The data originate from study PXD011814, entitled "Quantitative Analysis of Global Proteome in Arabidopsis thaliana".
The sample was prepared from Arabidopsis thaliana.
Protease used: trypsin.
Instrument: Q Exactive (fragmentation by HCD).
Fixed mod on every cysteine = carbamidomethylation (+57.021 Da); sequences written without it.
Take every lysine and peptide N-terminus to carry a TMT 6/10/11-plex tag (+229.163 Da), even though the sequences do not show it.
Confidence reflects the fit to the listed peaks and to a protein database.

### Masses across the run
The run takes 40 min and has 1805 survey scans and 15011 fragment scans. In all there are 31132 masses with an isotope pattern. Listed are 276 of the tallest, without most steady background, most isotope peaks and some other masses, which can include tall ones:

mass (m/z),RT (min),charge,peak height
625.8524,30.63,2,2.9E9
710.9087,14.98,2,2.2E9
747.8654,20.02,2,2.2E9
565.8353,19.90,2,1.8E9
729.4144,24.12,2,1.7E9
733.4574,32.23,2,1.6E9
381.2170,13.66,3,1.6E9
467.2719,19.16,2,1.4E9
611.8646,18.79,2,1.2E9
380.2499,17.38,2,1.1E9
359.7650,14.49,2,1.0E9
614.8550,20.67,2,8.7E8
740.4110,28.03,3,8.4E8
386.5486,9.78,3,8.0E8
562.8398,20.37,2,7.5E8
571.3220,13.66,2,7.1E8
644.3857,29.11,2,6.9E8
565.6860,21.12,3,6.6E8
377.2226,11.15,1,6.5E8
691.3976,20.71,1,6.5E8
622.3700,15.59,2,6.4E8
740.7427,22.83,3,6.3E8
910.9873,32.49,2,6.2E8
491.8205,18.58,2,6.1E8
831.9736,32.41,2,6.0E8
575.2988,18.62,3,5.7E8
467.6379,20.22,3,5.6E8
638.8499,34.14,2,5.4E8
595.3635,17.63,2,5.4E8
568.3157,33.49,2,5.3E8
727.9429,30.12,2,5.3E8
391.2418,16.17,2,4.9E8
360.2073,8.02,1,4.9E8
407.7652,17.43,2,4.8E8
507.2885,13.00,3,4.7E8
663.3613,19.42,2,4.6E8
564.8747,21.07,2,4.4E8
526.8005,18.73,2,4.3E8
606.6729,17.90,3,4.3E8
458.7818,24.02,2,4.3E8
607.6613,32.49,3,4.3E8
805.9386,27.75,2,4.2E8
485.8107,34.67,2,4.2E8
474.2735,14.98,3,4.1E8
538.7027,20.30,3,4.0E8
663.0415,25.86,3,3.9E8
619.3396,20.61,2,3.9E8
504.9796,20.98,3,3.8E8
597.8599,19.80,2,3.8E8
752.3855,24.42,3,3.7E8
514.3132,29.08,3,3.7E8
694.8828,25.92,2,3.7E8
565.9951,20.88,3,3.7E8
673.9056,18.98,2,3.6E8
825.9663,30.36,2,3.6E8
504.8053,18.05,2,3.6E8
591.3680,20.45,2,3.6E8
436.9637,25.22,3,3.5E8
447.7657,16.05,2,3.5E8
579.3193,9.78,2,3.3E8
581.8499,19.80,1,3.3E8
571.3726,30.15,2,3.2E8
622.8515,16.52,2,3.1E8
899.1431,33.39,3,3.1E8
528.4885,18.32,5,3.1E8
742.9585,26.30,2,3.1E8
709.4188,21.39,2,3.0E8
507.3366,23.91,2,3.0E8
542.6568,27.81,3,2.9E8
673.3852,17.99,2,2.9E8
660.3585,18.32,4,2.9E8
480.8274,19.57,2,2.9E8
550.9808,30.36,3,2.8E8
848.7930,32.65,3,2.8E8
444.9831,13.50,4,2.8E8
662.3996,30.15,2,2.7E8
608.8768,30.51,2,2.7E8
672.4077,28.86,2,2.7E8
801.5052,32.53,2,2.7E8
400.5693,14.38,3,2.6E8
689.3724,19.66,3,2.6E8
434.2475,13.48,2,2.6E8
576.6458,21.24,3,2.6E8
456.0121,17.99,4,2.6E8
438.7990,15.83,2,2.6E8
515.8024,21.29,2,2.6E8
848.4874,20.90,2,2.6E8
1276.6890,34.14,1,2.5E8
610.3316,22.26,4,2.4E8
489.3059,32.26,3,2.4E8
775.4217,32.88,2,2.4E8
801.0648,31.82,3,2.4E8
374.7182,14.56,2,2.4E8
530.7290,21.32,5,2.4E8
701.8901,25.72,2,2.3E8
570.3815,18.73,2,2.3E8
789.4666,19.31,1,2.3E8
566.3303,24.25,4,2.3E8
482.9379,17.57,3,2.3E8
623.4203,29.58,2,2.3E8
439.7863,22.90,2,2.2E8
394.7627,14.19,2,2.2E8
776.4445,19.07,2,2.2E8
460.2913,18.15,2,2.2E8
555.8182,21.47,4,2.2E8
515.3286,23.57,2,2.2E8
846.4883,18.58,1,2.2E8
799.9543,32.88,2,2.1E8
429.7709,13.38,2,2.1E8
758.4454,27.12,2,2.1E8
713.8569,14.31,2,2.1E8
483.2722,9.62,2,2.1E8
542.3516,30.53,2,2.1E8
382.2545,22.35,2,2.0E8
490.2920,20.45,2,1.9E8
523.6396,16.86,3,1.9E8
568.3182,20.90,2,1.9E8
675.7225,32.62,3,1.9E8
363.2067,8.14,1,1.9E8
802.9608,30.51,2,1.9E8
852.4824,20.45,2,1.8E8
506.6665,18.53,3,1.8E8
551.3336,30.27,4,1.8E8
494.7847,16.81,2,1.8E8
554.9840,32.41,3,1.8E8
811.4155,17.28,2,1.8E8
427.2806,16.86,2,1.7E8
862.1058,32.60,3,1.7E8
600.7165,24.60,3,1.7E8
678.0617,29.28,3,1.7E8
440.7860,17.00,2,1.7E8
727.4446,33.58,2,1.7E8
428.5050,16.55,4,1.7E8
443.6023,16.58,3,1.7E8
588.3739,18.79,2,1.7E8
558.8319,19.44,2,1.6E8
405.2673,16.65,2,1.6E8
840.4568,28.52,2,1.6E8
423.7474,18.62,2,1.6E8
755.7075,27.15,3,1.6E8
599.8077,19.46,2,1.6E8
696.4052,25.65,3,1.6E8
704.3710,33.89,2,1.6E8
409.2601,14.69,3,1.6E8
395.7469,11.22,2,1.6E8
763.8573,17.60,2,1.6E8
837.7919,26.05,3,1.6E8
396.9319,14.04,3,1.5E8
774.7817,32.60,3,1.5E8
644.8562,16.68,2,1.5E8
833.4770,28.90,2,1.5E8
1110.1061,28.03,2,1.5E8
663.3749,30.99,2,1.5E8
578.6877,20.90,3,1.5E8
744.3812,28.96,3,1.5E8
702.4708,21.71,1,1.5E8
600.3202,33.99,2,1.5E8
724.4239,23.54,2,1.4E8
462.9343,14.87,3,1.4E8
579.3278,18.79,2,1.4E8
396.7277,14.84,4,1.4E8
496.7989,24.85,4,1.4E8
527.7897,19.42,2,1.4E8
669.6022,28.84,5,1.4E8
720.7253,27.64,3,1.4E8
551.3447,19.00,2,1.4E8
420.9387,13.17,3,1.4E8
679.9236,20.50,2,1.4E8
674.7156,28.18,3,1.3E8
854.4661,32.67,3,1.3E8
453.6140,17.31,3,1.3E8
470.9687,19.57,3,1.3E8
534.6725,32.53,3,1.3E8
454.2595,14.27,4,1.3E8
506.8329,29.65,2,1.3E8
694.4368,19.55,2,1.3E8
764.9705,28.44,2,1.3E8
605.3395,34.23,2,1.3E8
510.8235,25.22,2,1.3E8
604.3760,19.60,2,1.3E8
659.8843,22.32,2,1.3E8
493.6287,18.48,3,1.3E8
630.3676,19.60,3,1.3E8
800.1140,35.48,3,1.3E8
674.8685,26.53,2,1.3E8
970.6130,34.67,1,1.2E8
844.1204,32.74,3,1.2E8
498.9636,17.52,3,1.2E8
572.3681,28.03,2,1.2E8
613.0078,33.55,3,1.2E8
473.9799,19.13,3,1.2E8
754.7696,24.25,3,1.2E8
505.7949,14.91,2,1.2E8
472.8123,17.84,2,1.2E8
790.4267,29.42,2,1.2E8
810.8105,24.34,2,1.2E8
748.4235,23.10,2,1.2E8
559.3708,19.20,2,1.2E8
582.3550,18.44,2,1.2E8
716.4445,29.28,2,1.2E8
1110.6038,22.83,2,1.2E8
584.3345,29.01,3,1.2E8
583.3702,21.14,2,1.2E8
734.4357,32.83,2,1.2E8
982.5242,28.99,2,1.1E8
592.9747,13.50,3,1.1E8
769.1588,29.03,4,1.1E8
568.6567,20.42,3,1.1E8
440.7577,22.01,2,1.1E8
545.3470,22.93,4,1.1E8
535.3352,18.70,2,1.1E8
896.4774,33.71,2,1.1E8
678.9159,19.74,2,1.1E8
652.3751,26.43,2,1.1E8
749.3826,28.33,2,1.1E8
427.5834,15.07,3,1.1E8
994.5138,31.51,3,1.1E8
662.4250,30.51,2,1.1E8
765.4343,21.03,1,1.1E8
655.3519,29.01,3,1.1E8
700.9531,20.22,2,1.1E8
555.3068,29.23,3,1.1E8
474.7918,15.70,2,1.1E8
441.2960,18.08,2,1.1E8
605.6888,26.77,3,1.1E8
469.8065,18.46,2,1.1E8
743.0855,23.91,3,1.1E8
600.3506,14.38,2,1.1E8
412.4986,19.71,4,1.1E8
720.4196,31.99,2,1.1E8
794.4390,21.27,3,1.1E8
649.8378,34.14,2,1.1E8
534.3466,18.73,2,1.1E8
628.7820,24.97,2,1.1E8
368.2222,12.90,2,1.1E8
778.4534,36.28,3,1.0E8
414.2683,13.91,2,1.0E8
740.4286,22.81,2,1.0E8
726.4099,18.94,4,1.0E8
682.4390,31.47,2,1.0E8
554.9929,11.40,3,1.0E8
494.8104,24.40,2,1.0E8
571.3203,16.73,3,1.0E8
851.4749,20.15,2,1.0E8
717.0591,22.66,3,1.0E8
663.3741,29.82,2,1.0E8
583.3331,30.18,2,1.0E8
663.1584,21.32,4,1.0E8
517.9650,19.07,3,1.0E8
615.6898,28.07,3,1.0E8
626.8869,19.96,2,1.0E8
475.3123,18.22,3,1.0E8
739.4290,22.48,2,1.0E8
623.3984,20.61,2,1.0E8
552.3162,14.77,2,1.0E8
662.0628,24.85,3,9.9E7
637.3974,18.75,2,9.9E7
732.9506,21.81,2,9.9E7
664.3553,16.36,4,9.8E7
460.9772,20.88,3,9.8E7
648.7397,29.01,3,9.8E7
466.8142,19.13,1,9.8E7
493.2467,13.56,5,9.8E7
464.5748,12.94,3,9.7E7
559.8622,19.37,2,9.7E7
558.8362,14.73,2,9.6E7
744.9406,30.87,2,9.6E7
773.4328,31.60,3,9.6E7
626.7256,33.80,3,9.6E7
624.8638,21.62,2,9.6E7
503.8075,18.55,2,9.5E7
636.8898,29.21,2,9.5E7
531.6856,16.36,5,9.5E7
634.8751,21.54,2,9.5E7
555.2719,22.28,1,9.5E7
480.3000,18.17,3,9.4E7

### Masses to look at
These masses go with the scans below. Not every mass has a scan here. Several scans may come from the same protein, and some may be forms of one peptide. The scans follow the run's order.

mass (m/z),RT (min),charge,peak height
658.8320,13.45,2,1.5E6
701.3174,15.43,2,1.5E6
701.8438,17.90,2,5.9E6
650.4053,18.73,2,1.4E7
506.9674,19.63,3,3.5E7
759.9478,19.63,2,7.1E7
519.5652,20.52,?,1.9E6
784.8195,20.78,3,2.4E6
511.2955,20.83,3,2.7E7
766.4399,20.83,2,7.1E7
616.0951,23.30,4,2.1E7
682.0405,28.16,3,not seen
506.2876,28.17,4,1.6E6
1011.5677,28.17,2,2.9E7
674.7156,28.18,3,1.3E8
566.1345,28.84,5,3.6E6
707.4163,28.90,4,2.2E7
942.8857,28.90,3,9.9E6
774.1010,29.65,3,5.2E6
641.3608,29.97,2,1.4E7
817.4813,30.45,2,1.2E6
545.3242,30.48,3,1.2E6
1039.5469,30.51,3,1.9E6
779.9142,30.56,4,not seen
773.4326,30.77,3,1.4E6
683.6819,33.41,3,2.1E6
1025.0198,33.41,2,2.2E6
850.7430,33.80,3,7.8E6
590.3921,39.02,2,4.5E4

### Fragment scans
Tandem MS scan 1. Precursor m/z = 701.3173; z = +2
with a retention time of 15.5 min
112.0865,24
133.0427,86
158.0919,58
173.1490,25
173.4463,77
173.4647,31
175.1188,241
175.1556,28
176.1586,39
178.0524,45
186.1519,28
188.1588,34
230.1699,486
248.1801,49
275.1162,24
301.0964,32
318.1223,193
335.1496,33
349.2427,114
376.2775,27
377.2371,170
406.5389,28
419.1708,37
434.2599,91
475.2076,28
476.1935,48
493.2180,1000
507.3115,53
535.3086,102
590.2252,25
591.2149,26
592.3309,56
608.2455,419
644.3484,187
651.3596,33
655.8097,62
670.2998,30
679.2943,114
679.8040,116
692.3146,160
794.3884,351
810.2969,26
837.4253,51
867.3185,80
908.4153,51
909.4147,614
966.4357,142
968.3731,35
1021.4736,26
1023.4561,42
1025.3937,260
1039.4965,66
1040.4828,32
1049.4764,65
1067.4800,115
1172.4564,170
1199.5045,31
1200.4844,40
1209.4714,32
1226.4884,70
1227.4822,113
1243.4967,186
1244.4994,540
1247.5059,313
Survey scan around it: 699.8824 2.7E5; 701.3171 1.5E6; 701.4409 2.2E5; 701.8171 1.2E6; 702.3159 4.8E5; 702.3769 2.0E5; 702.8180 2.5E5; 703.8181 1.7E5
Fragment annotation: 175.12 (y1 +R); 335.15 (y2 +C); 493.22 (y4 +GT); 608.25 (y5 +D); 810.30 (y7 +SD); 867.32 (y8 +G); 968.37 (y9 +T); 1025.39 (y10 +G); 377.24 (b1 +F); 434.26 (b2 +G); 535.31 (b3 +T); 592.33 (b4 +G); 794.39 (b6 +SD); 909.41 (b7 +D); 966.44 (b8 +G); 1067.48 (b9 +T); 158.09 (y1-NH3); 318.12 (y2-NH3); 419.17 (y3-NH3); 475.21 (y4-H2O); 476.19 (y4-NH3); 591.21 (y5-NH3); 1049.48 (b9-H2O); 349.24 (a1); 507.31 (a3); 692.31 (p-H2O++); 112.09 (Imm-R-NH3); 133.04 (Imm-C(cam)); 230.17 (whole tag)
Rank 1: FGTGSDDGTCR
Conf.: 99%
Source protein: Guanine nucleotide-binding protein subunit beta (GB1, P49177)

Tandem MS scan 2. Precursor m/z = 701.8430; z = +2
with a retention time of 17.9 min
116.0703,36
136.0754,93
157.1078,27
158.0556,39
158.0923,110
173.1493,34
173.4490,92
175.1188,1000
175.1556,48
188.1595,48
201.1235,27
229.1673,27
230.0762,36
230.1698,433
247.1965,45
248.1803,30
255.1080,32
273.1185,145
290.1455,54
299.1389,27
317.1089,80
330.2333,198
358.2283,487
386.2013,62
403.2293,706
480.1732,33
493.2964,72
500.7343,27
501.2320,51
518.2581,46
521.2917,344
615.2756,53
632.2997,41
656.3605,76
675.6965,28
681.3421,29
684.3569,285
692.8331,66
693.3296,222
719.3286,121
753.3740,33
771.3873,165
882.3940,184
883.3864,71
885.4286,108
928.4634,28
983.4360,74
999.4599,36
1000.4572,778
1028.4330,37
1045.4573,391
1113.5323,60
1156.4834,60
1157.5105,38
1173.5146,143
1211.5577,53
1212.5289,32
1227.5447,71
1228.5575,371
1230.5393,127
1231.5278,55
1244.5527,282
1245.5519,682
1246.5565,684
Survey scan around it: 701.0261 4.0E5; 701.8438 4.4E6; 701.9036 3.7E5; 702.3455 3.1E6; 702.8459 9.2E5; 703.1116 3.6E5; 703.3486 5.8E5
Fragment annotation: 175.12 (y1 +R); 290.15 (y2 +D); 403.23 (y3 +L); 518.26 (y4 +D); 632.30 (y5 +N); 719.33 (y6 +S); 882.39 (y7 +Y); 1045.46 (y8 +Y); 358.23 (b1 +Q); 521.29 (b2 +Y); 684.36 (b3 +Y); 771.39 (b4 +S); 885.43 (b5 +N); 1000.46 (b6 +D); 1113.53 (b7 +L); 1228.56 (b8 +D); 157.11 (y1-H2O); 158.09 (y1-NH3); 273.12 (y2-NH3); 386.20 (y3-NH3); 501.23 (y4-NH3); 615.28 (y5-NH3); 1028.43 (y8-NH3); 753.37 (b4-H2O); 983.44 (b6-NH3); 330.23 (a1); 493.30 (a2); 656.36 (a3); 692.83 (p-H2O++); 693.33 (p-NH3++); 230.08 (internal ND); 317.11 (internal SND); 480.17 (internal YSND); 136.08 (Imm-Y); 230.17 (whole tag)
Rank 1: QYYSNDLDR
Conf.: 99%
Source protein: 2-oxoglutarate dehydrogenase, mitochondrial (At3g55410, F4IWV2)

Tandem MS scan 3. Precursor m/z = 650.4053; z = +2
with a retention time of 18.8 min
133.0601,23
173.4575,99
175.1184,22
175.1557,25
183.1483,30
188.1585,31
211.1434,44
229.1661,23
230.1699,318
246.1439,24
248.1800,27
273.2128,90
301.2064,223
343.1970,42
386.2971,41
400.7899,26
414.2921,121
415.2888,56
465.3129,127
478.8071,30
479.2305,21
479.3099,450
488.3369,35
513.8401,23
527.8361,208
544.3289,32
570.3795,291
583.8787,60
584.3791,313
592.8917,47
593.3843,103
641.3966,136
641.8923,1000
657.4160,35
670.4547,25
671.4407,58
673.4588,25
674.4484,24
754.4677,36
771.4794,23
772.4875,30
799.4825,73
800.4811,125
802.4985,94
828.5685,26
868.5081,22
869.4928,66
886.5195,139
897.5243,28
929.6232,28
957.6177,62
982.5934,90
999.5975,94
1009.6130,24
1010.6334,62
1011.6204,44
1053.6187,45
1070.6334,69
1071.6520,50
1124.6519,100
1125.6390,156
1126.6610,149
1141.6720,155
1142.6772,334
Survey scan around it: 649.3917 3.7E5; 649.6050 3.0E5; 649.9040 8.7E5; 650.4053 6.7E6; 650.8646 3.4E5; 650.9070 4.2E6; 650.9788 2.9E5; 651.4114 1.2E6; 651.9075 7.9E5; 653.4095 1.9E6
Fragment annotation: 133.06 (y1 +N); 246.14 (y2 +I); 343.20 (y3 +P); 886.52 (y6 +GKE); 999.60 (y7 +I); 301.21 (b1 +A); 414.29 (b2 +I); 828.57 (b4 +GK); 957.62 (b5 +E); 479.31 (b5++); 527.84 (b6++ +P); 584.38 (b7++ +I); 868.51 (y6-H2O); 869.49 (y6-NH3); 273.21 (a1); 386.30 (a2); 929.62 (a5); 641.40 (p-H2O++); 641.89 (p-NH3++); 183.15 (internal PI-CO); 211.14 (internal PI); 415.29 (internal GK); 544.33 (internal GKE); 657.42 (internal IGKE); 230.17 (whole tag)
Rank 1: AIGKEPIN
Conf.: 98%
Source protein: 2-oxoglutarate dehydrogenase, mitochondrial (At3g55410, F4IWV2)

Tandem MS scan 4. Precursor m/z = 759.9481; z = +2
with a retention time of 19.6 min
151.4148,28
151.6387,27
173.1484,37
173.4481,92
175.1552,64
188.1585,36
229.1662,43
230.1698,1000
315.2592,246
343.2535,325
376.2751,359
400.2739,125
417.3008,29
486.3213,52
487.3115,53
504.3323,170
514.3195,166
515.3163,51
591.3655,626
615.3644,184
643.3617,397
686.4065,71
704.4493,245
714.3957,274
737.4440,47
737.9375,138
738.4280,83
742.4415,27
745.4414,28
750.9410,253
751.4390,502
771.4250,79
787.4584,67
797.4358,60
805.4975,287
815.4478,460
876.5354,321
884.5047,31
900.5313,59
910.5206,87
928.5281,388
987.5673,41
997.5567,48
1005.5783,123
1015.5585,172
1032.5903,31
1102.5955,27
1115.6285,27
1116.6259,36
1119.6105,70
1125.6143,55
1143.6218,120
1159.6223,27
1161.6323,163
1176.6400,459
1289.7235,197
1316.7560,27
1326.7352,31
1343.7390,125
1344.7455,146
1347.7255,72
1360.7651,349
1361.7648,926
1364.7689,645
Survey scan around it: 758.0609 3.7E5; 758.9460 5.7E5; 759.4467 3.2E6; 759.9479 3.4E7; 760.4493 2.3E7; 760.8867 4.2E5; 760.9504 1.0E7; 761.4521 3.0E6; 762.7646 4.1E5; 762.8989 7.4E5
Fragment annotation: 376.28 (y1 +K); 504.33 (y2 +Q); 591.37 (y3 +S); 704.45 (y4 +I); 805.50 (y5 +T); 876.54 (y6 +A); 1005.58 (y7 +E); 1119.61 (y8 +N); 1176.64 (y9 +G); 343.25 (b1 +L); 400.27 (b2 +G); 514.32 (b3 +N); 643.36 (b4 +E); 714.40 (b5 +A); 815.45 (b6 +T); 928.53 (b7 +I); 1015.56 (b8 +S); 1143.62 (b9 +Q); 487.31 (y2-NH3); 987.57 (y7-H2O); 1102.60 (y8-NH3); 1159.62 (y9-NH3); 797.44 (b6-H2O); 910.52 (b7-H2O); 997.56 (b8-H2O); 1125.61 (b9-H2O); 315.26 (a1); 486.32 (a3); 615.36 (a4); 686.41 (a5); 900.53 (a7); 1115.63 (a9); 750.94 (p-H2O++); 751.44 (p-NH3++); 230.17 (whole tag); 1116.63 (a9 iso1)
Rank 1: LGNEATISQK
Conf.: 99%
Source protein: F17A17.37 protein (ATHA2-1, Q9SFB1)

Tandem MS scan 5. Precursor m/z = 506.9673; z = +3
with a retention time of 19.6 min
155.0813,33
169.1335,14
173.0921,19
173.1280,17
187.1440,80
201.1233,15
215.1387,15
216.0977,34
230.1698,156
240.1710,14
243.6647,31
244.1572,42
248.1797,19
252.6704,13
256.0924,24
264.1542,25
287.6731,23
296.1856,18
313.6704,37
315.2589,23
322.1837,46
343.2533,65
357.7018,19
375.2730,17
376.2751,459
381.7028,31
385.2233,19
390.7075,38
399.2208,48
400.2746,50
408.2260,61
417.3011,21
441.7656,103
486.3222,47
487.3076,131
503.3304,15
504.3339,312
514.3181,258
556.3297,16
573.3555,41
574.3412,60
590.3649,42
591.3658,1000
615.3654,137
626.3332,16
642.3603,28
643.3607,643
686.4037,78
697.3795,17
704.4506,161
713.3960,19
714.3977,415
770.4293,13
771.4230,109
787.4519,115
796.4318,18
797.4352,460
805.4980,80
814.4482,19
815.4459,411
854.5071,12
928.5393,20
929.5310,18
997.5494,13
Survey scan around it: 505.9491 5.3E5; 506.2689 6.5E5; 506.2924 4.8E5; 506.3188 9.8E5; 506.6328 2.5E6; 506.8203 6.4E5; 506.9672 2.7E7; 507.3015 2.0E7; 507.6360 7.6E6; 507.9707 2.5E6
The same neutral mass as scan 4, in a different charge state and at about the same time. Recurring here: scan 4's b4, b5, b6, y1, y2, y3, y4 and y5.
Fragment annotation: 376.28 (y1 +K); 504.33 (y2 +Q); 252.67 (y2++); 591.37 (y3 +S); 296.19 (y3++); 704.45 (y4 +I); 805.50 (y5 +T); 343.25 (b1 +L); 400.27 (b2 +G); 514.32 (b3 +N); 643.36 (b4 +E); 714.40 (b5 +A); 815.45 (b6 +T); 487.31 (y2-NH3); 244.16 (y2-NH3++); 573.36 (y3-H2O); 574.34 (y3-NH3); 287.67 (y3-NH3++); 626.33 (b4-NH3); 797.44 (b6-H2O); 997.55 (b8-H2O); 315.26 (a1); 486.32 (a3); 615.37 (a4); 686.40 (a5); 787.45 (a6); 155.08 (internal AT-H2O); 173.09 (internal AT); 173.13 (internal IS-CO); 187.14 (internal TI-CO); 201.12 (internal IS); 215.14 (internal TI); 216.10 (internal SQ); 230.17 (whole tag)
Rank 1: LGNEATISQK
Conf.: 99%
Source protein: F17A17.37 protein (ATHA2-1, Q9SFB1)

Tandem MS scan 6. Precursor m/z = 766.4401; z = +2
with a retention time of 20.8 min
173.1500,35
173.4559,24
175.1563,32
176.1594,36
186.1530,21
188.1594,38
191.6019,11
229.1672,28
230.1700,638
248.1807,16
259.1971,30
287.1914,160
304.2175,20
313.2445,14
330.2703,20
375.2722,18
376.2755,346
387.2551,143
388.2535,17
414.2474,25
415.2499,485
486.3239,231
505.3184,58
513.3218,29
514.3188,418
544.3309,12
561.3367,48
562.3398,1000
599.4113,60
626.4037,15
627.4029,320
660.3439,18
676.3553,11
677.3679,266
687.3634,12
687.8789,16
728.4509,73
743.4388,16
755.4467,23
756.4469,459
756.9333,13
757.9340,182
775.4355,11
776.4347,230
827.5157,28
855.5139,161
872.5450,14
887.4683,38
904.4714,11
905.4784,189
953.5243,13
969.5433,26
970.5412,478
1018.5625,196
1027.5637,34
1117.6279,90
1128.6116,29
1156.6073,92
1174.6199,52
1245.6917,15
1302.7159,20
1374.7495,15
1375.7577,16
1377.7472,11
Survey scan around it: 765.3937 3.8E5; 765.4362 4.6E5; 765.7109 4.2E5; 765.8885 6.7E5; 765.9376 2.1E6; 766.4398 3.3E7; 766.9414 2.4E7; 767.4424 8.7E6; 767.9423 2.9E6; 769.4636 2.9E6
Fragment annotation: 376.28 (y1 +K); 505.32 (y2 +E); 562.34 (y3 +G); 677.37 (y4 +D); 776.43 (y5 +V); 905.48 (y6 +E); 1018.56 (y7 +L); 1117.63 (y8 +V); 1245.69 (y9 +Q); 287.19 (b1 +G); 415.25 (b2 +Q); 514.32 (b3 +V); 627.40 (b4 +L); 756.45 (b5 +E); 855.51 (b6 +V); 970.54 (b7 +D); 1027.56 (b8 +G); 1156.61 (b9 +E); 544.33 (y3-H2O); 660.34 (y4-NH3); 887.47 (y6-H2O); 259.20 (a1); 387.26 (a2); 486.32 (a3); 599.41 (a4); 728.45 (a5); 827.52 (a6); 1128.61 (a9); 757.93 (p-NH3++); 230.17 (whole tag)
Rank 1: GQVLEVDGEK
Conf.: 99%
Source protein: V-type proton ATPase subunit B2 (VHA-B2, Q9SZN1) (or a close relative)

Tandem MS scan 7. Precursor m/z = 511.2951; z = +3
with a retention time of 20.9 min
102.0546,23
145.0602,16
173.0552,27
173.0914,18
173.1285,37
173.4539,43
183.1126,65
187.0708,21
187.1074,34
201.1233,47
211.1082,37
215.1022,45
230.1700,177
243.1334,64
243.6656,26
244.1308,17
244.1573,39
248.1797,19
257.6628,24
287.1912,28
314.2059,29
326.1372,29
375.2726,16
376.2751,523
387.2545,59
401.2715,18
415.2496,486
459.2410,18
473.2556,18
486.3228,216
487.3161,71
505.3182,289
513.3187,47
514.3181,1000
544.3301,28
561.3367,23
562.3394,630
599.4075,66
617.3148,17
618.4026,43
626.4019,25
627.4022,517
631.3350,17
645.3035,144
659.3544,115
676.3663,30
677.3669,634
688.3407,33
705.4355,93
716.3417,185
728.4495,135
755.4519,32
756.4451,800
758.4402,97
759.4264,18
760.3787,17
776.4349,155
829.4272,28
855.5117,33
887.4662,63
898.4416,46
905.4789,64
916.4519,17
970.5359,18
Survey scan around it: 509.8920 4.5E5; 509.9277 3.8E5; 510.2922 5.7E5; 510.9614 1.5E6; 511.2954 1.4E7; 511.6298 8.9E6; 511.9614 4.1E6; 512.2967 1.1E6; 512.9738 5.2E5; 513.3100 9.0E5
Same neutral mass as scan 6, at another charge and at about the same time. Shared peaks include that scan's b6, b7, y1, y2, y3, y4, y5 and y6.
Fragment annotation: 376.28 (y1 +K); 505.32 (y2 +E); 562.34 (y3 +G); 677.37 (y4 +D); 776.43 (y5 +V); 905.48 (y6 +E); 287.19 (b1 +G); 415.25 (b2 +Q); 514.32 (b3 +V); 627.40 (b4 +L); 756.45 (b5 +E); 855.51 (b6 +V); 970.54 (b7 +D); 244.16 (y2-H2O++); 544.33 (y3-H2O); 659.35 (y4-H2O); 887.47 (y6-H2O); 387.25 (a2); 486.32 (a3); 599.41 (a4); 728.45 (a5); 145.06 (internal DG-CO); 173.06 (internal DG); 187.07 (internal GE); 187.11 (internal VD-CO); 215.10 (internal VD); 243.13 (internal LE); 102.05 (Imm-E); 230.17 (whole tag)
Rank 1: GQVLEVDGEK
Conf.: 99%
Source protein: V-type proton ATPase subunit B2 (VHA-B2, Q9SZN1) (or a close relative)

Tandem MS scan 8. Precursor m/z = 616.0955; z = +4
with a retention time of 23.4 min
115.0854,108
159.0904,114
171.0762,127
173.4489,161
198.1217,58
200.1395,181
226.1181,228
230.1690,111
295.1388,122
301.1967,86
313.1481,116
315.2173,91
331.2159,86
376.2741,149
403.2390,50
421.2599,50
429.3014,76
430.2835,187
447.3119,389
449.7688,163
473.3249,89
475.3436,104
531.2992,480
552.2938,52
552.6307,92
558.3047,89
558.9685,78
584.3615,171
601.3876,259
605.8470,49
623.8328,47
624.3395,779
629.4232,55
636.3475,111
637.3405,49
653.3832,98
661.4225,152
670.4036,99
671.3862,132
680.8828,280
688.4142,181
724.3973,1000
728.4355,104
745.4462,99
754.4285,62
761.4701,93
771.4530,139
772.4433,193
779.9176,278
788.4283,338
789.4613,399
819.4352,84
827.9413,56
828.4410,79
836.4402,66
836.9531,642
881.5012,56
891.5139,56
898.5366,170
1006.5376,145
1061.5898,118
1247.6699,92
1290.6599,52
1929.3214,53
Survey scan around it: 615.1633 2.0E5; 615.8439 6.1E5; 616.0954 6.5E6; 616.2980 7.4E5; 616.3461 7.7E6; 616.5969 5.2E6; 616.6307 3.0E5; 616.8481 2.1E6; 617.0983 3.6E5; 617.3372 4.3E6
Fragment annotation: 376.27 (y1 +K); 473.32 (y2 +P); 629.42 (y3 +R); 315.22 (y3++); 789.46 (y4 +C); 430.28 (b2 +SI); 779.92 (b12++); 836.44 (b13++ +I); 772.44 (y4-NH3); 827.94 (b13-NH3++); 230.17 (whole tag); 828.44 (b13-NH3++ iso1)
Rank 1: SIPSQTRSFHSTICRPK picked at isotope +1
Conf.: 75%
Source protein: 2-oxoglutarate dehydrogenase, mitochondrial (At3g55410, F4IWV2), if the peptide is right

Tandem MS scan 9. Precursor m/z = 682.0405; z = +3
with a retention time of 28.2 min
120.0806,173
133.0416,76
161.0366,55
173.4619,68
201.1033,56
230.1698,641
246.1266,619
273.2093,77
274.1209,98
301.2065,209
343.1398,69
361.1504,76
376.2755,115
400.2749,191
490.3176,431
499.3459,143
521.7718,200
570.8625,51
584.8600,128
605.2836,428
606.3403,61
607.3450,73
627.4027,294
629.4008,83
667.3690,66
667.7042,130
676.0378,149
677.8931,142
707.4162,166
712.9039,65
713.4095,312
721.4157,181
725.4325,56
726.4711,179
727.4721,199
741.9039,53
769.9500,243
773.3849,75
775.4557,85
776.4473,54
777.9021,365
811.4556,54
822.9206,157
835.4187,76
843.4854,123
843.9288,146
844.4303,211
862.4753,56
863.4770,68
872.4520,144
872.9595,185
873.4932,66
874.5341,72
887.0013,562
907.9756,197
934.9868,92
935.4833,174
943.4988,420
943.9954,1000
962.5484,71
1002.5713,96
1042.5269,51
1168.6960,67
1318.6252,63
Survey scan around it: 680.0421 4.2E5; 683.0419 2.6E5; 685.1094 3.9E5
Fragment annotation: none
Rank 1: no confident match

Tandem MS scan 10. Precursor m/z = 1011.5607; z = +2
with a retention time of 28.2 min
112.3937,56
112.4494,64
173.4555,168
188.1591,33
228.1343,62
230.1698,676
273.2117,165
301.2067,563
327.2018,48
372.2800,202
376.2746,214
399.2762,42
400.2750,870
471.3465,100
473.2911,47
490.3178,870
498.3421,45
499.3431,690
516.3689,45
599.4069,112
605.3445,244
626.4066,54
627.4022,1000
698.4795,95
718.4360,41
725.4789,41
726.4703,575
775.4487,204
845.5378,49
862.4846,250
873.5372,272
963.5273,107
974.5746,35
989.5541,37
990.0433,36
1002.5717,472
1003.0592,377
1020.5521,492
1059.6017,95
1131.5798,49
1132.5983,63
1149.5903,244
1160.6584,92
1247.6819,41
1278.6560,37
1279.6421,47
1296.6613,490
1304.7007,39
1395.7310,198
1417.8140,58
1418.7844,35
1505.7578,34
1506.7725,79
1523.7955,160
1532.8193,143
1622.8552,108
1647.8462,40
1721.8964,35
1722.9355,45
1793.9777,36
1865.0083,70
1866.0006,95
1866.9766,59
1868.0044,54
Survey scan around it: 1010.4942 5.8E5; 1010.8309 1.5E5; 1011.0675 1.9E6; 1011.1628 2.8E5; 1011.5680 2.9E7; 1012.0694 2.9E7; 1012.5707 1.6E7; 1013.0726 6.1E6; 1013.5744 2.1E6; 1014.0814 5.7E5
Fragment annotation: 376.27 (y1 +K); 490.32 (y2 +N); 605.34 (y3 +D); 775.45 (y5 +GI); 862.48 (y6 +S); 963.53 (y7 +T); 1020.55 (y8 +G); 1149.59 (y9 +E); 1296.66 (y10 +F); 1395.73 (y11 +V); 1523.80 (y12 +Q); 1622.86 (y13 +V); 301.21 (b1 +A); 400.28 (b2 +V); 499.34 (b3 +V); 627.40 (b4 +Q); 726.47 (b5 +V); 873.54 (b6 +F); 1002.57 (b7 +E); 1059.60 (b8 +G); 1160.66 (b9 +T); 1247.68 (b10 +S); 1304.70 (b11 +G); 1532.82 (b13 +ID); 473.29 (y2-NH3); 1131.58 (y9-H2O); 1278.66 (y10-H2O); 1279.64 (y10-NH3); 1506.77 (y12-NH3); 273.21 (a1); 372.28 (a2); 471.35 (a3); 599.41 (a4); 698.48 (a5); 845.54 (a6); 1003.06 (p-NH3++); 228.13 (internal VQ); 327.20 (internal VVQ); 230.17 (whole tag)
Rank 1: AVVQVFEGTSGIDNK
Conf.: 90%
Source protein: V-type proton ATPase subunit B2 (VHA-B2, Q9SZN1) (or a close relative)

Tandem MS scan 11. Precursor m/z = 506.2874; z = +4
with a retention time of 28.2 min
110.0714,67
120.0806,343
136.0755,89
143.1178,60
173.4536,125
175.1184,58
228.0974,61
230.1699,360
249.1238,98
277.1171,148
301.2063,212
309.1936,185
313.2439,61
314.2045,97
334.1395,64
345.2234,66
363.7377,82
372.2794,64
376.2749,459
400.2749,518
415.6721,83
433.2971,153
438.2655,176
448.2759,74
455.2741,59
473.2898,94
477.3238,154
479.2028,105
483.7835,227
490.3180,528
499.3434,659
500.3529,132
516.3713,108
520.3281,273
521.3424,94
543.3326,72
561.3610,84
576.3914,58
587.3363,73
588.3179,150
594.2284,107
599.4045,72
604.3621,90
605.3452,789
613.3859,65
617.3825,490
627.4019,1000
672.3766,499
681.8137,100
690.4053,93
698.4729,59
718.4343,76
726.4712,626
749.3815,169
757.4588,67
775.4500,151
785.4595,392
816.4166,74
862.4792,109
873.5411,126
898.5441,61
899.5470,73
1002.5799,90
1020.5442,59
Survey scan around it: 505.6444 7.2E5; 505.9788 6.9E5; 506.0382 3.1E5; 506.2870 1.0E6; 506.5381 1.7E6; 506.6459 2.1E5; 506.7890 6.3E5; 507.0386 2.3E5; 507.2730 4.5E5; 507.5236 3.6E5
The same neutral mass as scan 10, in a different charge state and at about the same time. Shared peaks include that scan's b6, b7, y1, y2, y3, y5, y6 and y8.
Fragment annotation: 376.27 (y1 +K); 490.32 (y2 +N); 605.35 (y3 +D); 718.43 (y4 +I); 775.45 (y5 +G); 862.48 (y6 +S); 1020.54 (y8 +GT); 301.21 (b1 +A); 400.27 (b2 +V); 499.34 (b3 +V); 627.40 (b4 +Q); 726.47 (b5 +V); 873.54 (b6 +F); 1002.58 (b7 +E); 473.29 (y2-NH3); 587.34 (y3-H2O); 588.32 (y3-NH3); 372.28 (a2); 599.40 (a4); 698.47 (a5); 249.12 (internal FE-CO); 277.12 (internal FE); 334.14 (internal FEG); 120.08 (Imm-F); 230.17 (whole tag)
Rank 1: AVVQVFEGTSGIDNK
Conf.: 99%
Source protein: V-type proton ATPase subunit B2 (VHA-B2, Q9SZN1) (or a close relative)

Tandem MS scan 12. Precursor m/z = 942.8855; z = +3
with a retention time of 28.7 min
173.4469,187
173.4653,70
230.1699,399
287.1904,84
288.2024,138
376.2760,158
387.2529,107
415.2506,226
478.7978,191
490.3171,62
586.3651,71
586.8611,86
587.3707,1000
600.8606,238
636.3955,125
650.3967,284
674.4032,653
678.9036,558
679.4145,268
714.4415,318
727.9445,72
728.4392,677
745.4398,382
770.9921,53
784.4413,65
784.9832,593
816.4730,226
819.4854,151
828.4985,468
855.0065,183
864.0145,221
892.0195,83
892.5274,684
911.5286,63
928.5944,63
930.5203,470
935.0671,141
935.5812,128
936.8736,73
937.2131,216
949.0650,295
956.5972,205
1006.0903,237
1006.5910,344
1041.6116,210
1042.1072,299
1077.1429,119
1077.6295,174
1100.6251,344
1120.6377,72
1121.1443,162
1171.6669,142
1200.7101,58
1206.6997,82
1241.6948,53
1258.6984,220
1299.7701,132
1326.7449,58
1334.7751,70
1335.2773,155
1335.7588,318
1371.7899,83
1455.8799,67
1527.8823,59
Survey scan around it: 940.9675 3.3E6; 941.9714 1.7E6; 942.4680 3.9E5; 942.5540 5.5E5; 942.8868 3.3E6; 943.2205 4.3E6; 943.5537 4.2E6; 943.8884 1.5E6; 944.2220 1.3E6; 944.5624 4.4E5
Fragment annotation: 376.28 (y1 +K); 490.32 (y2 +N); 587.37 (y3 +P); 674.40 (y4 +S); 745.44 (y5 +A); 816.47 (y6 +A); 930.52 (y7 +N); 1100.63 (y9 +GI); 1171.67 (y10 +A); 1258.70 (y11 +S); 1371.79 (y12 +L); 1527.88 (y14 +GV); 1206.70 (y20++); 287.19 (b1 +G); 415.25 (b2 +Q); 956.60 (b5 +PSK); 478.80 (b5++); 1200.71 (b7 +PF); 600.86 (b7++); 1299.77 (b8 +V); 650.40 (b8++); 678.90 (b9++ +G); 1455.88 (b10 +V); 728.44 (b10++); 784.98 (b11++ +L); 828.50 (b12++ +S); 864.01 (b13++ +A); 892.53 (b14++ +G); 949.07 (b15++ +I); 1006.09 (b16++ +N); 1041.61 (b17++ +A); 1077.14 (b18++ +A); 1120.64 (b19++ +S); 819.49 (b12-H2O++); 855.01 (b13-H2O++); 387.25 (a2); 928.59 (a5); 936.87 (p-H2O+++); 937.21 (p-NH3+++); 230.17 (whole tag); 1006.59 (b16++ iso1); 1042.11 (b17++ iso1); 1121.14 (b19++ iso1)
Rank 1: GQPSKPFVGVLSAGINAASPNK
Conf.: 99%
Source protein: Maltose/maltodextrin-binding periplasmic protein (malE, P0AEX9, Escherichia coli)

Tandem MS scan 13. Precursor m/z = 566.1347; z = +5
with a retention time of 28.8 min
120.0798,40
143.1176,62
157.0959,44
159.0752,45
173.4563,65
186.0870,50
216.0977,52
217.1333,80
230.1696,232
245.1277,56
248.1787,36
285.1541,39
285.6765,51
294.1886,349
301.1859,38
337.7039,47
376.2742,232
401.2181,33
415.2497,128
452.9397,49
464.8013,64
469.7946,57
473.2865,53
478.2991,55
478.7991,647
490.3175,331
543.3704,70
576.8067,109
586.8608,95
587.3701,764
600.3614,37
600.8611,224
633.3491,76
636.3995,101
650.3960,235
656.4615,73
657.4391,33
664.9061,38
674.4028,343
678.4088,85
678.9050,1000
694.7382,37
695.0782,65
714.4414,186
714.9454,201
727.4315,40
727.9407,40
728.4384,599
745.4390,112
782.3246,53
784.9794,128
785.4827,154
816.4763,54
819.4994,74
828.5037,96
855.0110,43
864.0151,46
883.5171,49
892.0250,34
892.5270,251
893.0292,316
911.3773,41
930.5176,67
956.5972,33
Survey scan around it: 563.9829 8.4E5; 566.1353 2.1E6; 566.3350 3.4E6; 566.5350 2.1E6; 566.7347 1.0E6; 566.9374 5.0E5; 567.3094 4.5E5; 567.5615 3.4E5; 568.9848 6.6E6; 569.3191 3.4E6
The same neutral mass as scan 12, at another charge and at about the same time. The peaks in common include that scan's b14++, y1, y2, y3, y4, y5, y6 and y7.
Fragment annotation: 376.27 (y1 +K); 490.32 (y2 +N); 587.37 (y3 +P); 294.19 (y3++); 674.40 (y4 +S); 337.70 (y4++); 745.44 (y5 +A); 816.48 (y6 +A); 930.52 (y7 +N); 415.25 (b2 +GQ); 956.60 (b5 +PSK); 478.80 (b5++); 600.86 (b7++ +PF); 650.40 (b8++ +V); 678.91 (b9++ +G); 728.44 (b10++ +V); 784.98 (b11++ +L); 828.50 (b12++ +S); 864.02 (b13++ +A); 892.53 (b14++ +G); 473.29 (y2-NH3); 285.68 (y3-NH3++); 727.43 (y5-H2O); 469.79 (b5-H2O++); 855.01 (b13-H2O++); 883.52 (b14-H2O++); 157.10 (internal VG); 159.08 (internal SA); 186.09 (internal NA); 216.10 (internal SAG); 217.13 (internal PF-CO); 245.13 (internal PF); 285.15 (internal GIN); 401.22 (internal PFVG); 120.08 (Imm-F); 230.17 (whole tag); 785.48 (b11++ iso1); 893.03 (b14++ iso1)
Rank 1: GQPSKPFVGVLSAGINAASPNK
Conf.: 99%
Source protein: Maltose/maltodextrin-binding periplasmic protein (malE, P0AEX9, Escherichia coli)

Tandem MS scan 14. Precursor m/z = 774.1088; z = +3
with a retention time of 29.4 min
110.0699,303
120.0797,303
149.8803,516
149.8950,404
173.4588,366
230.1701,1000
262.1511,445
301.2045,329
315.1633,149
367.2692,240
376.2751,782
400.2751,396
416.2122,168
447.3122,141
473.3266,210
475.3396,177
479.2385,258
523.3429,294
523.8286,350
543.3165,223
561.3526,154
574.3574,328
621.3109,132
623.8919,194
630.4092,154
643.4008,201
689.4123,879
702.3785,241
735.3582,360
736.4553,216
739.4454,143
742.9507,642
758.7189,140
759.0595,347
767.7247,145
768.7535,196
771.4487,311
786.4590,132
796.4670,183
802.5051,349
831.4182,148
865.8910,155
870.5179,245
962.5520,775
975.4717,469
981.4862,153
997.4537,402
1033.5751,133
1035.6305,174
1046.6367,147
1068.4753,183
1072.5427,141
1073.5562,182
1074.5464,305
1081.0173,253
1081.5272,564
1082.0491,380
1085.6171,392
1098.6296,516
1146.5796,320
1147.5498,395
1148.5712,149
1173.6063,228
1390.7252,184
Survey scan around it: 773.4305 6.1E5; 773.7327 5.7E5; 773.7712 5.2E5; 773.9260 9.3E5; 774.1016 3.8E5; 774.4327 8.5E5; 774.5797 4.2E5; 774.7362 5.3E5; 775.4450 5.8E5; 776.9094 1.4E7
Fragment annotation: 376.28 (y1 +K); 447.31 (y2 +A); 561.35 (y3 +N); 689.41 (y4 +Q); 802.51 (y5 +I); 1085.62 (y7 +PW); 543.32 (y7++); 643.40 (b4); 771.45 (b5 +Q); 870.52 (b6 +V); 1098.63 (b8 +LD); 110.07 (Imm-H); 230.17 (whole tag)
Rank 1: LTAQQVLDHPWIQNAK
Conf.: 50%
Competing matches: LTAQQVLDHPWLQNAK (50%)
These differ only by I and L, which have the same mass.
Source protein: Calcium-dependent protein kinase 30 (CPK30, Q9SSF8) (or a close relative)

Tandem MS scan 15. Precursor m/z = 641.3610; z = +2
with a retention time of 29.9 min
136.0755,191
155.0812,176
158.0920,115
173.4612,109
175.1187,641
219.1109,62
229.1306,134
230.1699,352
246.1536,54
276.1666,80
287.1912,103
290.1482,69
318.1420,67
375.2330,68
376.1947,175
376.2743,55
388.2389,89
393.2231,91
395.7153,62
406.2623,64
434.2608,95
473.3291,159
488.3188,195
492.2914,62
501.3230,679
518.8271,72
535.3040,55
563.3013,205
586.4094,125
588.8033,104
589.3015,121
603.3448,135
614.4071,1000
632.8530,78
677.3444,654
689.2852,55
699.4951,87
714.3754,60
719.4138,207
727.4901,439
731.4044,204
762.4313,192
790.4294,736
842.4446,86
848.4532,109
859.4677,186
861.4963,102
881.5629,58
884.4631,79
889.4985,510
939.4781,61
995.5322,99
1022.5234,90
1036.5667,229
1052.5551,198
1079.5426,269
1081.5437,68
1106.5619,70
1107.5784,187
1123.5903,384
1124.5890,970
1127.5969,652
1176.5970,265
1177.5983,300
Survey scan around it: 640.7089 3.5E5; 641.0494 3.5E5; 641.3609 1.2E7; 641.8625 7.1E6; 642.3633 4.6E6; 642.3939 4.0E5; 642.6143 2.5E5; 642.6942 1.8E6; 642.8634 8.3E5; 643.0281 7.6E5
Fragment annotation: 175.12 (y1 +R); 246.15 (y2 +A); 393.22 (y3 +F); 492.29 (y4 +V); 719.41 (y6 +NL); 848.45 (y7 +E); 995.53 (y8 +F); 287.19 (b1 +G); 434.26 (b2 +F); 563.30 (b3 +E); 677.34 (b4 +N); 790.43 (b5 +L); 889.50 (b6 +V); 1036.57 (b7 +F); 158.09 (y1-NH3); 229.13 (y2-NH3); 376.19 (y3-NH3); 406.26 (a2); 535.30 (a3); 762.43 (a5); 861.50 (a6); 632.85 (p-NH3++); 230.17 (whole tag)
Rank 1: GFENLVFAR
Conf.: 99%
Source protein: Protein disulfide isomerase-like 1-6 (PDIL1-6, Q66GQ3) (or a close relative)

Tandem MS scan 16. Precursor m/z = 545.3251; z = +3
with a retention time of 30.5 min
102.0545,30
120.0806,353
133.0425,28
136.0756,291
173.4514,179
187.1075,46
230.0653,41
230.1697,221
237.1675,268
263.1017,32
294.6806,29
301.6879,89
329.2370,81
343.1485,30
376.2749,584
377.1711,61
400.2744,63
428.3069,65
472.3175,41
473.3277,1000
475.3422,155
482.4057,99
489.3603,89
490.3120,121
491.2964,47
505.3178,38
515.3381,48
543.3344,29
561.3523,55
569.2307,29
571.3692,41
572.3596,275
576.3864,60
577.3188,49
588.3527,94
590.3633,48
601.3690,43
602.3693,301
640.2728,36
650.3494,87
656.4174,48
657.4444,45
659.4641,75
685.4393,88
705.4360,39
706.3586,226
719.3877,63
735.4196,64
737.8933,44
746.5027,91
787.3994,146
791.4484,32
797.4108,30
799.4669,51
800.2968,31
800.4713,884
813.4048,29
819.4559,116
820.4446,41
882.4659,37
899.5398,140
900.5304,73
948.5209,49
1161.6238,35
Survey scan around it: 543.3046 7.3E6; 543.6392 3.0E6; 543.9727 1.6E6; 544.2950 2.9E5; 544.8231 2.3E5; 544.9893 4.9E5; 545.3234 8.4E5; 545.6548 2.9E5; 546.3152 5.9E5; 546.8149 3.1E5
Fragment annotation: 376.27 (y1 +K); 473.33 (y2 +P); 237.17 (y2++); 588.35 (y3 +D); 294.68 (y3++); 735.42 (y4 +F); 329.24 (b1 +V); 428.31 (b2 +V); 515.34 (b3 +S); 572.36 (b4 +G); 685.44 (b5 +I); 800.47 (b6 +D); 899.54 (b7 +V); 1161.62 (b9 +FD); 657.44 (a5); 187.11 (internal VS); 263.10 (internal FD); 120.08 (Imm-F); 230.17 (whole tag)
Rank 1: VVSGIDVFDPK
Conf.: 99%
Source protein: Sucrose synthase 6 (SUS6, Q9FX32)

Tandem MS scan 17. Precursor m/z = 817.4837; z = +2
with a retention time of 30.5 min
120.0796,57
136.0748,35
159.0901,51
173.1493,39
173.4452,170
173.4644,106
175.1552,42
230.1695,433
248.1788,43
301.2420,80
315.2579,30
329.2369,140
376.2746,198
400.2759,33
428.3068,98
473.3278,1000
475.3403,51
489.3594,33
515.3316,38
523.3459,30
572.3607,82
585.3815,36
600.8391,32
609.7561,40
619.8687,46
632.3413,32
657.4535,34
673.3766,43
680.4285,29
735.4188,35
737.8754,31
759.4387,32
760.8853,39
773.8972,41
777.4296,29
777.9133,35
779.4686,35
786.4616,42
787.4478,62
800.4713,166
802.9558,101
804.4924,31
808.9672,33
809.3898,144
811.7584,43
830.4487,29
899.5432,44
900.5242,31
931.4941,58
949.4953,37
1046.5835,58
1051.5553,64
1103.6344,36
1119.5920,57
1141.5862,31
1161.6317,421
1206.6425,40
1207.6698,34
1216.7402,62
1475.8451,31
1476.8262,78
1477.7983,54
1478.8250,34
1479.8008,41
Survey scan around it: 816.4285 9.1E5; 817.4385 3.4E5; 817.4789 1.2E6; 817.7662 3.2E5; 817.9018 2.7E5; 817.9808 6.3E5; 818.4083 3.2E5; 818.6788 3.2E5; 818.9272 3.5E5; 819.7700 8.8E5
The same neutral mass as scan 16, in a different charge state and at about the same time. Recurring here: scan 16's b3, b4, b6, b7, b9, y1, y2 and y4.
Fragment annotation: 376.27 (y1 +K); 473.33 (y2 +P); 735.42 (y4 +FD); 1206.64 (y9); 329.24 (b1 +V); 428.31 (b2 +V); 515.33 (b3 +S); 572.36 (b4 +G); 800.47 (b6 +ID); 899.54 (b7 +V); 1161.63 (b9 +FD); 931.49 (y6-H2O); 301.24 (a1); 808.97 (p-NH3++); 120.08 (Imm-F); 230.17 (whole tag)
Rank 1: VVSGIDVFDPK
Conf.: 99%
Source protein: Sucrose synthase 6 (SUS6, Q9FX32)

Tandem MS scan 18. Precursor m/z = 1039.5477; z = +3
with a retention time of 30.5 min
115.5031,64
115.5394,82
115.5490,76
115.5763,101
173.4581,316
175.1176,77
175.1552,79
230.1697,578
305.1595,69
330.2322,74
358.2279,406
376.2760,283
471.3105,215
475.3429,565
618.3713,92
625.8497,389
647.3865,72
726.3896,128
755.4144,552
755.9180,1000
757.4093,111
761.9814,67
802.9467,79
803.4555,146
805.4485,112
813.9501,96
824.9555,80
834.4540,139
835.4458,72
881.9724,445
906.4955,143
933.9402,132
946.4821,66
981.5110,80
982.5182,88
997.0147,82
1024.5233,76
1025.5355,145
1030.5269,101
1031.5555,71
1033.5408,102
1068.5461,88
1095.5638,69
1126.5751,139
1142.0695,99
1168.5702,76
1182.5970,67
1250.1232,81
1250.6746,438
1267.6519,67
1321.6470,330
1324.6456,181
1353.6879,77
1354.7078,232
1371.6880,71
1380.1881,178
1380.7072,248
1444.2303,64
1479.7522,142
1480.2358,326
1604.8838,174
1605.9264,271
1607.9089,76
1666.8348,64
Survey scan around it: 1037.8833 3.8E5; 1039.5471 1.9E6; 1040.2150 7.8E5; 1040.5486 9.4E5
Fragment annotation: 376.28 (y1 +K); 475.34 (y2 +V); 647.39 (y4 +GD); 805.45 (y6 +GT); 906.50 (y7 +T); 1126.58 (y9 +GY); 1354.71 (y11 +EV); 1142.07 (y20++); 1250.12 (y22++ +SE); 1380.19 (y24++ +IF); 358.23 (b1 +Q); 471.31 (b2 +I); 618.37 (b3 +F); 834.45 (b5 +SE); 981.51 (b6 +F); 1068.55 (b7 +S); 1182.60 (b9 +GG); 726.39 (b11++ +IR); 881.97 (b14++ +PVD); 946.48 (b15++ +E); 1024.52 (b17++ +VG); 1321.65 (b23++); 1371.69 (y24-NH3++); 330.23 (a1); 1033.54 (p-H2O+++); 230.17 (whole tag); 982.52 (b6 iso1)
Rank 1: QIFSEFSGGIRPVDEVGYTGTGDVK
Conf.: 99%
Source protein: 2-oxoglutarate dehydrogenase, mitochondrial (At3g55410, F4IWV2)

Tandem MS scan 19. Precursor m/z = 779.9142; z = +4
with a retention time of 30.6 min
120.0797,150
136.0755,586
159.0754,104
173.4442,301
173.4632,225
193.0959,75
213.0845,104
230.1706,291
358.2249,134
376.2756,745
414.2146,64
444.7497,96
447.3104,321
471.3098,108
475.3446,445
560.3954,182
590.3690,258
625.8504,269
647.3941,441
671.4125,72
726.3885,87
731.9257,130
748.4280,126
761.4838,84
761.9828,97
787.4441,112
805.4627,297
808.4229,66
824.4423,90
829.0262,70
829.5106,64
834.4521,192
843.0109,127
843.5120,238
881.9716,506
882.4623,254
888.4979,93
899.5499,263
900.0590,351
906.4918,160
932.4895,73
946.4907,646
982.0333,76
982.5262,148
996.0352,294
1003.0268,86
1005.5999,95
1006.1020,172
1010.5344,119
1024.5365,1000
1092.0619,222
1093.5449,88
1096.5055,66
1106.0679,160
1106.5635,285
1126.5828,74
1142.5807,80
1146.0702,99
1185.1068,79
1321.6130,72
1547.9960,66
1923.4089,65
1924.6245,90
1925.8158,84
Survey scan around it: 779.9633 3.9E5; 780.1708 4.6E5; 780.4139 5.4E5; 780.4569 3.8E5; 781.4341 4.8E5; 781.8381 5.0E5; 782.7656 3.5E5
Same neutral mass as scan 18, at another charge and at about the same time. Recurring here: that scan's b15++, b17++, y1, y2, y4, y6, y7 and y9.
Fragment annotation: 376.28 (y1 +K); 475.34 (y2 +V); 590.37 (y3 +D); 647.39 (y4 +G); 748.43 (y5 +T); 805.46 (y6 +G); 906.49 (y7 +T); 1126.58 (y9 +GY); 358.22 (b1 +Q); 471.31 (b2 +I); 834.45 (b5 +FSE); 726.39 (b11++); 824.44 (b13++ +PV); 881.97 (b14++ +D); 946.49 (b15++ +E); 996.04 (b16++ +V); 1024.54 (b17++ +G); 1106.07 (b18++ +Y); 1185.11 (b20++ +TG); 787.44 (y6-H2O); 888.50 (y7-H2O); 444.75 (y7-H2O++); 159.08 (internal TG); 120.08 (Imm-F); 136.08 (Imm-Y); 230.17 (whole tag); 1106.56 (b18++ iso1)
Rank 1: QIFSEFSGGIRPVDEVGYTGTGDVK
Conf.: 99%
Source protein: 2-oxoglutarate dehydrogenase, mitochondrial (At3g55410, F4IWV2)

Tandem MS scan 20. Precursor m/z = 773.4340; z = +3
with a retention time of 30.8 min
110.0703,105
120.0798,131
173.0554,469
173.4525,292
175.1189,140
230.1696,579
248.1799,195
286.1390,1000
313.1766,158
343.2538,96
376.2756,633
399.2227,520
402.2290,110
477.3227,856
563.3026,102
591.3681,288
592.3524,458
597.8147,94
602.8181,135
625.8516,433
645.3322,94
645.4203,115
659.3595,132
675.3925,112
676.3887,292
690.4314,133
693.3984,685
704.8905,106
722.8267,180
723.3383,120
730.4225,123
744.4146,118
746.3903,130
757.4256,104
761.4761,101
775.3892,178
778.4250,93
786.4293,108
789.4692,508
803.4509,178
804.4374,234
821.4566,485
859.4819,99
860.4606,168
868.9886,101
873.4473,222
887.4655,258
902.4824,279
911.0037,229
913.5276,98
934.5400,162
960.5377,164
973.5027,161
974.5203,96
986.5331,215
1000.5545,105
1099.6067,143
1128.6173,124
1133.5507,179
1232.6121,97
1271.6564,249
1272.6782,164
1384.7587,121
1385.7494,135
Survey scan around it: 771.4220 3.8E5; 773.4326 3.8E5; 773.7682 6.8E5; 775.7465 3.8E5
Fragment annotation: none
Rank 1: unknown

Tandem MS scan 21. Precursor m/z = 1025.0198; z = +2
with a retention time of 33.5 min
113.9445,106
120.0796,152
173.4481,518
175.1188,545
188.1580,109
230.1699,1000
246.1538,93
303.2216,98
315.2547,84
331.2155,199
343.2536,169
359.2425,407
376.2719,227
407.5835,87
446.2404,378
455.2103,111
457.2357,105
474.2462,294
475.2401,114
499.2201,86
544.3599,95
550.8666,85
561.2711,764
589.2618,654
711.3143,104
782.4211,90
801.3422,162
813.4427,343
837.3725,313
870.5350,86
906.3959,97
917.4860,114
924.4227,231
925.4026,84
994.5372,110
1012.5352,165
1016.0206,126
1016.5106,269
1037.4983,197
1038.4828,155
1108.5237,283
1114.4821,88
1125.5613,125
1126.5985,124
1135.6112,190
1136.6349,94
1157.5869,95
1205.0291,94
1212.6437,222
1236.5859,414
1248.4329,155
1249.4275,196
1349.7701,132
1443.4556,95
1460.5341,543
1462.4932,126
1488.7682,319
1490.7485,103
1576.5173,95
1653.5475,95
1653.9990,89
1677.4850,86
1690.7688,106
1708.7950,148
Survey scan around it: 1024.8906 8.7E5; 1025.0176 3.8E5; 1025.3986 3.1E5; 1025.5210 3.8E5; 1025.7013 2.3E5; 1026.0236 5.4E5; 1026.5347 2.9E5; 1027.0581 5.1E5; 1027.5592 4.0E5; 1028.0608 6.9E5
Fragment annotation: 175.12 (y1 +R); 246.15 (y2 +A); 359.24 (y3 +I); 813.44 (y7); 1012.54 (y9 +AQ); 1212.64 (y11 +SL); 1488.77 (y13 +FE); 331.22 (b1 +T); 446.24 (b2 +D); 561.27 (b3 +D); 837.37 (b5 +FE); 924.42 (b6 +S); 1037.50 (b7 +L); 1108.52 (b8 +A); 1236.59 (b9 +Q); 1690.77 (b13); 457.24 (y4-NH3); 994.54 (y9-H2O); 906.40 (b6-H2O); 303.22 (a1); 1016.02 (p-H2O++); 1016.51 (p-NH3++); 455.21 (internal PLED); 120.08 (Imm-F); 230.17 (whole tag)
Rank 1: TDDFESLAQPLEDIAR
Conf.: 99%
Source protein: Protein disulfide isomerase-like 1-6 (PDIL1-6, Q66GQ3)

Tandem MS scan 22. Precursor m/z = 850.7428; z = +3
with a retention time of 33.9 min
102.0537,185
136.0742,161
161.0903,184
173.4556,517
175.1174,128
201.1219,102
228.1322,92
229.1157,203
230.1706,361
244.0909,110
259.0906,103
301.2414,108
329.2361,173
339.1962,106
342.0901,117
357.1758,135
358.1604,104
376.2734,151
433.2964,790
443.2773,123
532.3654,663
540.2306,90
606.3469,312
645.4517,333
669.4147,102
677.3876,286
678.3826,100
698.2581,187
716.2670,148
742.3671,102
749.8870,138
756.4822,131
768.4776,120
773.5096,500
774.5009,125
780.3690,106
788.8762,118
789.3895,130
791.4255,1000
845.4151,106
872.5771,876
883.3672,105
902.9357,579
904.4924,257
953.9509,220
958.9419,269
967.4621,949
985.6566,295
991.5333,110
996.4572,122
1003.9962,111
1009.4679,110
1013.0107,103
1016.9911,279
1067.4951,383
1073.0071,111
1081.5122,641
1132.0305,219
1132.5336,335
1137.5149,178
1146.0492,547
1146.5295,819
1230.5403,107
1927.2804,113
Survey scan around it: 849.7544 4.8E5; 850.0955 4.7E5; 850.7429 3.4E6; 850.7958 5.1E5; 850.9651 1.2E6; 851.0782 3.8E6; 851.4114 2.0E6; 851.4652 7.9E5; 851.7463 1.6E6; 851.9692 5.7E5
Fragment annotation: none
Rank 1: no confident match

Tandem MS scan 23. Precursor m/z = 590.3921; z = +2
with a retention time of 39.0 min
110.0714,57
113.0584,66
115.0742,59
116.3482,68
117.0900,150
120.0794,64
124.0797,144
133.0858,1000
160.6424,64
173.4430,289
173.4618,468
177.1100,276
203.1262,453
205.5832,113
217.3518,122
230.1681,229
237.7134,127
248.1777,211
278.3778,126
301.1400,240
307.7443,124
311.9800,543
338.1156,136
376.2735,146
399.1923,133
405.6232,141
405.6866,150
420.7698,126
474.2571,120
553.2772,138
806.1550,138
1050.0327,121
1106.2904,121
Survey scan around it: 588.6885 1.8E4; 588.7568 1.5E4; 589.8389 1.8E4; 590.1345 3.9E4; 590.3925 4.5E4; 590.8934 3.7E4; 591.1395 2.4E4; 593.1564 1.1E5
Fragment annotation: none
Rank 1: unidentified

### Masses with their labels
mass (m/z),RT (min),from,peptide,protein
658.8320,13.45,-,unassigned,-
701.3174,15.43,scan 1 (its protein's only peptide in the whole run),FGTGSDDGTCR,GB1 (rests on one peptide)
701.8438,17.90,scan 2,QYYSNDLDR,"2-oxoglutarate dehydrogenase, mitochondrial (F4IWV2)"
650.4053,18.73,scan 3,AIGKEPIN,"2-oxoglutarate dehydrogenase, mitochondrial (F4IWV2)"
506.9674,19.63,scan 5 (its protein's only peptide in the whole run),LGNEATISQK,ATHA2-1 (rests on one peptide)
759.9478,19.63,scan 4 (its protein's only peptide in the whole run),LGNEATISQK,ATHA2-1 (rests on one peptide)
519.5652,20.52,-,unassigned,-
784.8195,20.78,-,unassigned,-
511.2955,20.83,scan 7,GQVLEVDGEK,VHA-B2 (or a close relative)
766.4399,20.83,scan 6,GQVLEVDGEK,VHA-B2 (or a close relative)
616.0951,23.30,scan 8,SIPSQTRSFHSTICRPK picked at isotope +1 (uncertain),"2-oxoglutarate dehydrogenase, mitochondrial (F4IWV2), if the peptide is right"
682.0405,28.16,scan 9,unassigned,-
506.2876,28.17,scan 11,AVVQVFEGTSGIDNK,VHA-B2 (or a close relative)
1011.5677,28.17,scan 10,AVVQVFEGTSGIDNK,VHA-B2 (or a close relative)
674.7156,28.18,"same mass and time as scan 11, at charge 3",AVVQVFEGTSGIDNK,VHA-B2 (or a close relative)
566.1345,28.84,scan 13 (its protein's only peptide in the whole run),GQPSKPFVGVLSAGINAASPNK,malE (rests on one peptide)
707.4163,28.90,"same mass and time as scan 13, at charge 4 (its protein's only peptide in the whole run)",GQPSKPFVGVLSAGINAASPNK,malE (rests on one peptide)
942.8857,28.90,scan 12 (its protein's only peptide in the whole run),GQPSKPFVGVLSAGINAASPNK,malE (rests on one peptide)
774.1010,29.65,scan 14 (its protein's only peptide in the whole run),LTAQQVLDHPWIQNAK (I or L uncertain),CPK30 (or a close relative) (rests on one peptide)
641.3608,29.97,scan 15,GFENLVFAR,PDIL1-6 (or a close relative)
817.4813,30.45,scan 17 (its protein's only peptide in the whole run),VVSGIDVFDPK,SUS6 (rests on one peptide)
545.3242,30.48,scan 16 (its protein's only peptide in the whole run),VVSGIDVFDPK,SUS6 (rests on one peptide)
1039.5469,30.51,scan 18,QIFSEFSGGIRPVDEVGYTGTGDVK,"2-oxoglutarate dehydrogenase, mitochondrial (F4IWV2)"
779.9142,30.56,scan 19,QIFSEFSGGIRPVDEVGYTGTGDVK,"2-oxoglutarate dehydrogenase, mitochondrial (F4IWV2)"
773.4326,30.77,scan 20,unassigned,-
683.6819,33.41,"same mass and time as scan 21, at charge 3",TDDFESLAQPLEDIAR,PDIL1-6
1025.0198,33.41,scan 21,TDDFESLAQPLEDIAR,PDIL1-6
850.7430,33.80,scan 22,unassigned,-
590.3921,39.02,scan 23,unassigned,-

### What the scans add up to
- Scans 2, 3, 18 and 19: 3 peptides of 2-oxoglutarate dehydrogenase, mitochondrial (At3g55410, F4IWV2). These scans cover residues 313-337, 380-388 and 1010-1017 of its 1017 residues. Scan 8 may belong here too.
- Scans 6, 7, 10 and 11: 2 peptides of V-type proton ATPase subunit B2 (VHA-B2, Q9SZN1). These scans cover residues 57-81 of its 487 residues. Each could also come from a close relative.
- Scans 15 and 21: 2 peptides of Protein disulfide isomerase-like 1-6 (PDIL1-6, Q66GQ3). These scans cover residues 316-331 and 465-473 of its 534 residues. 1 of the peptides could also come from a close relative.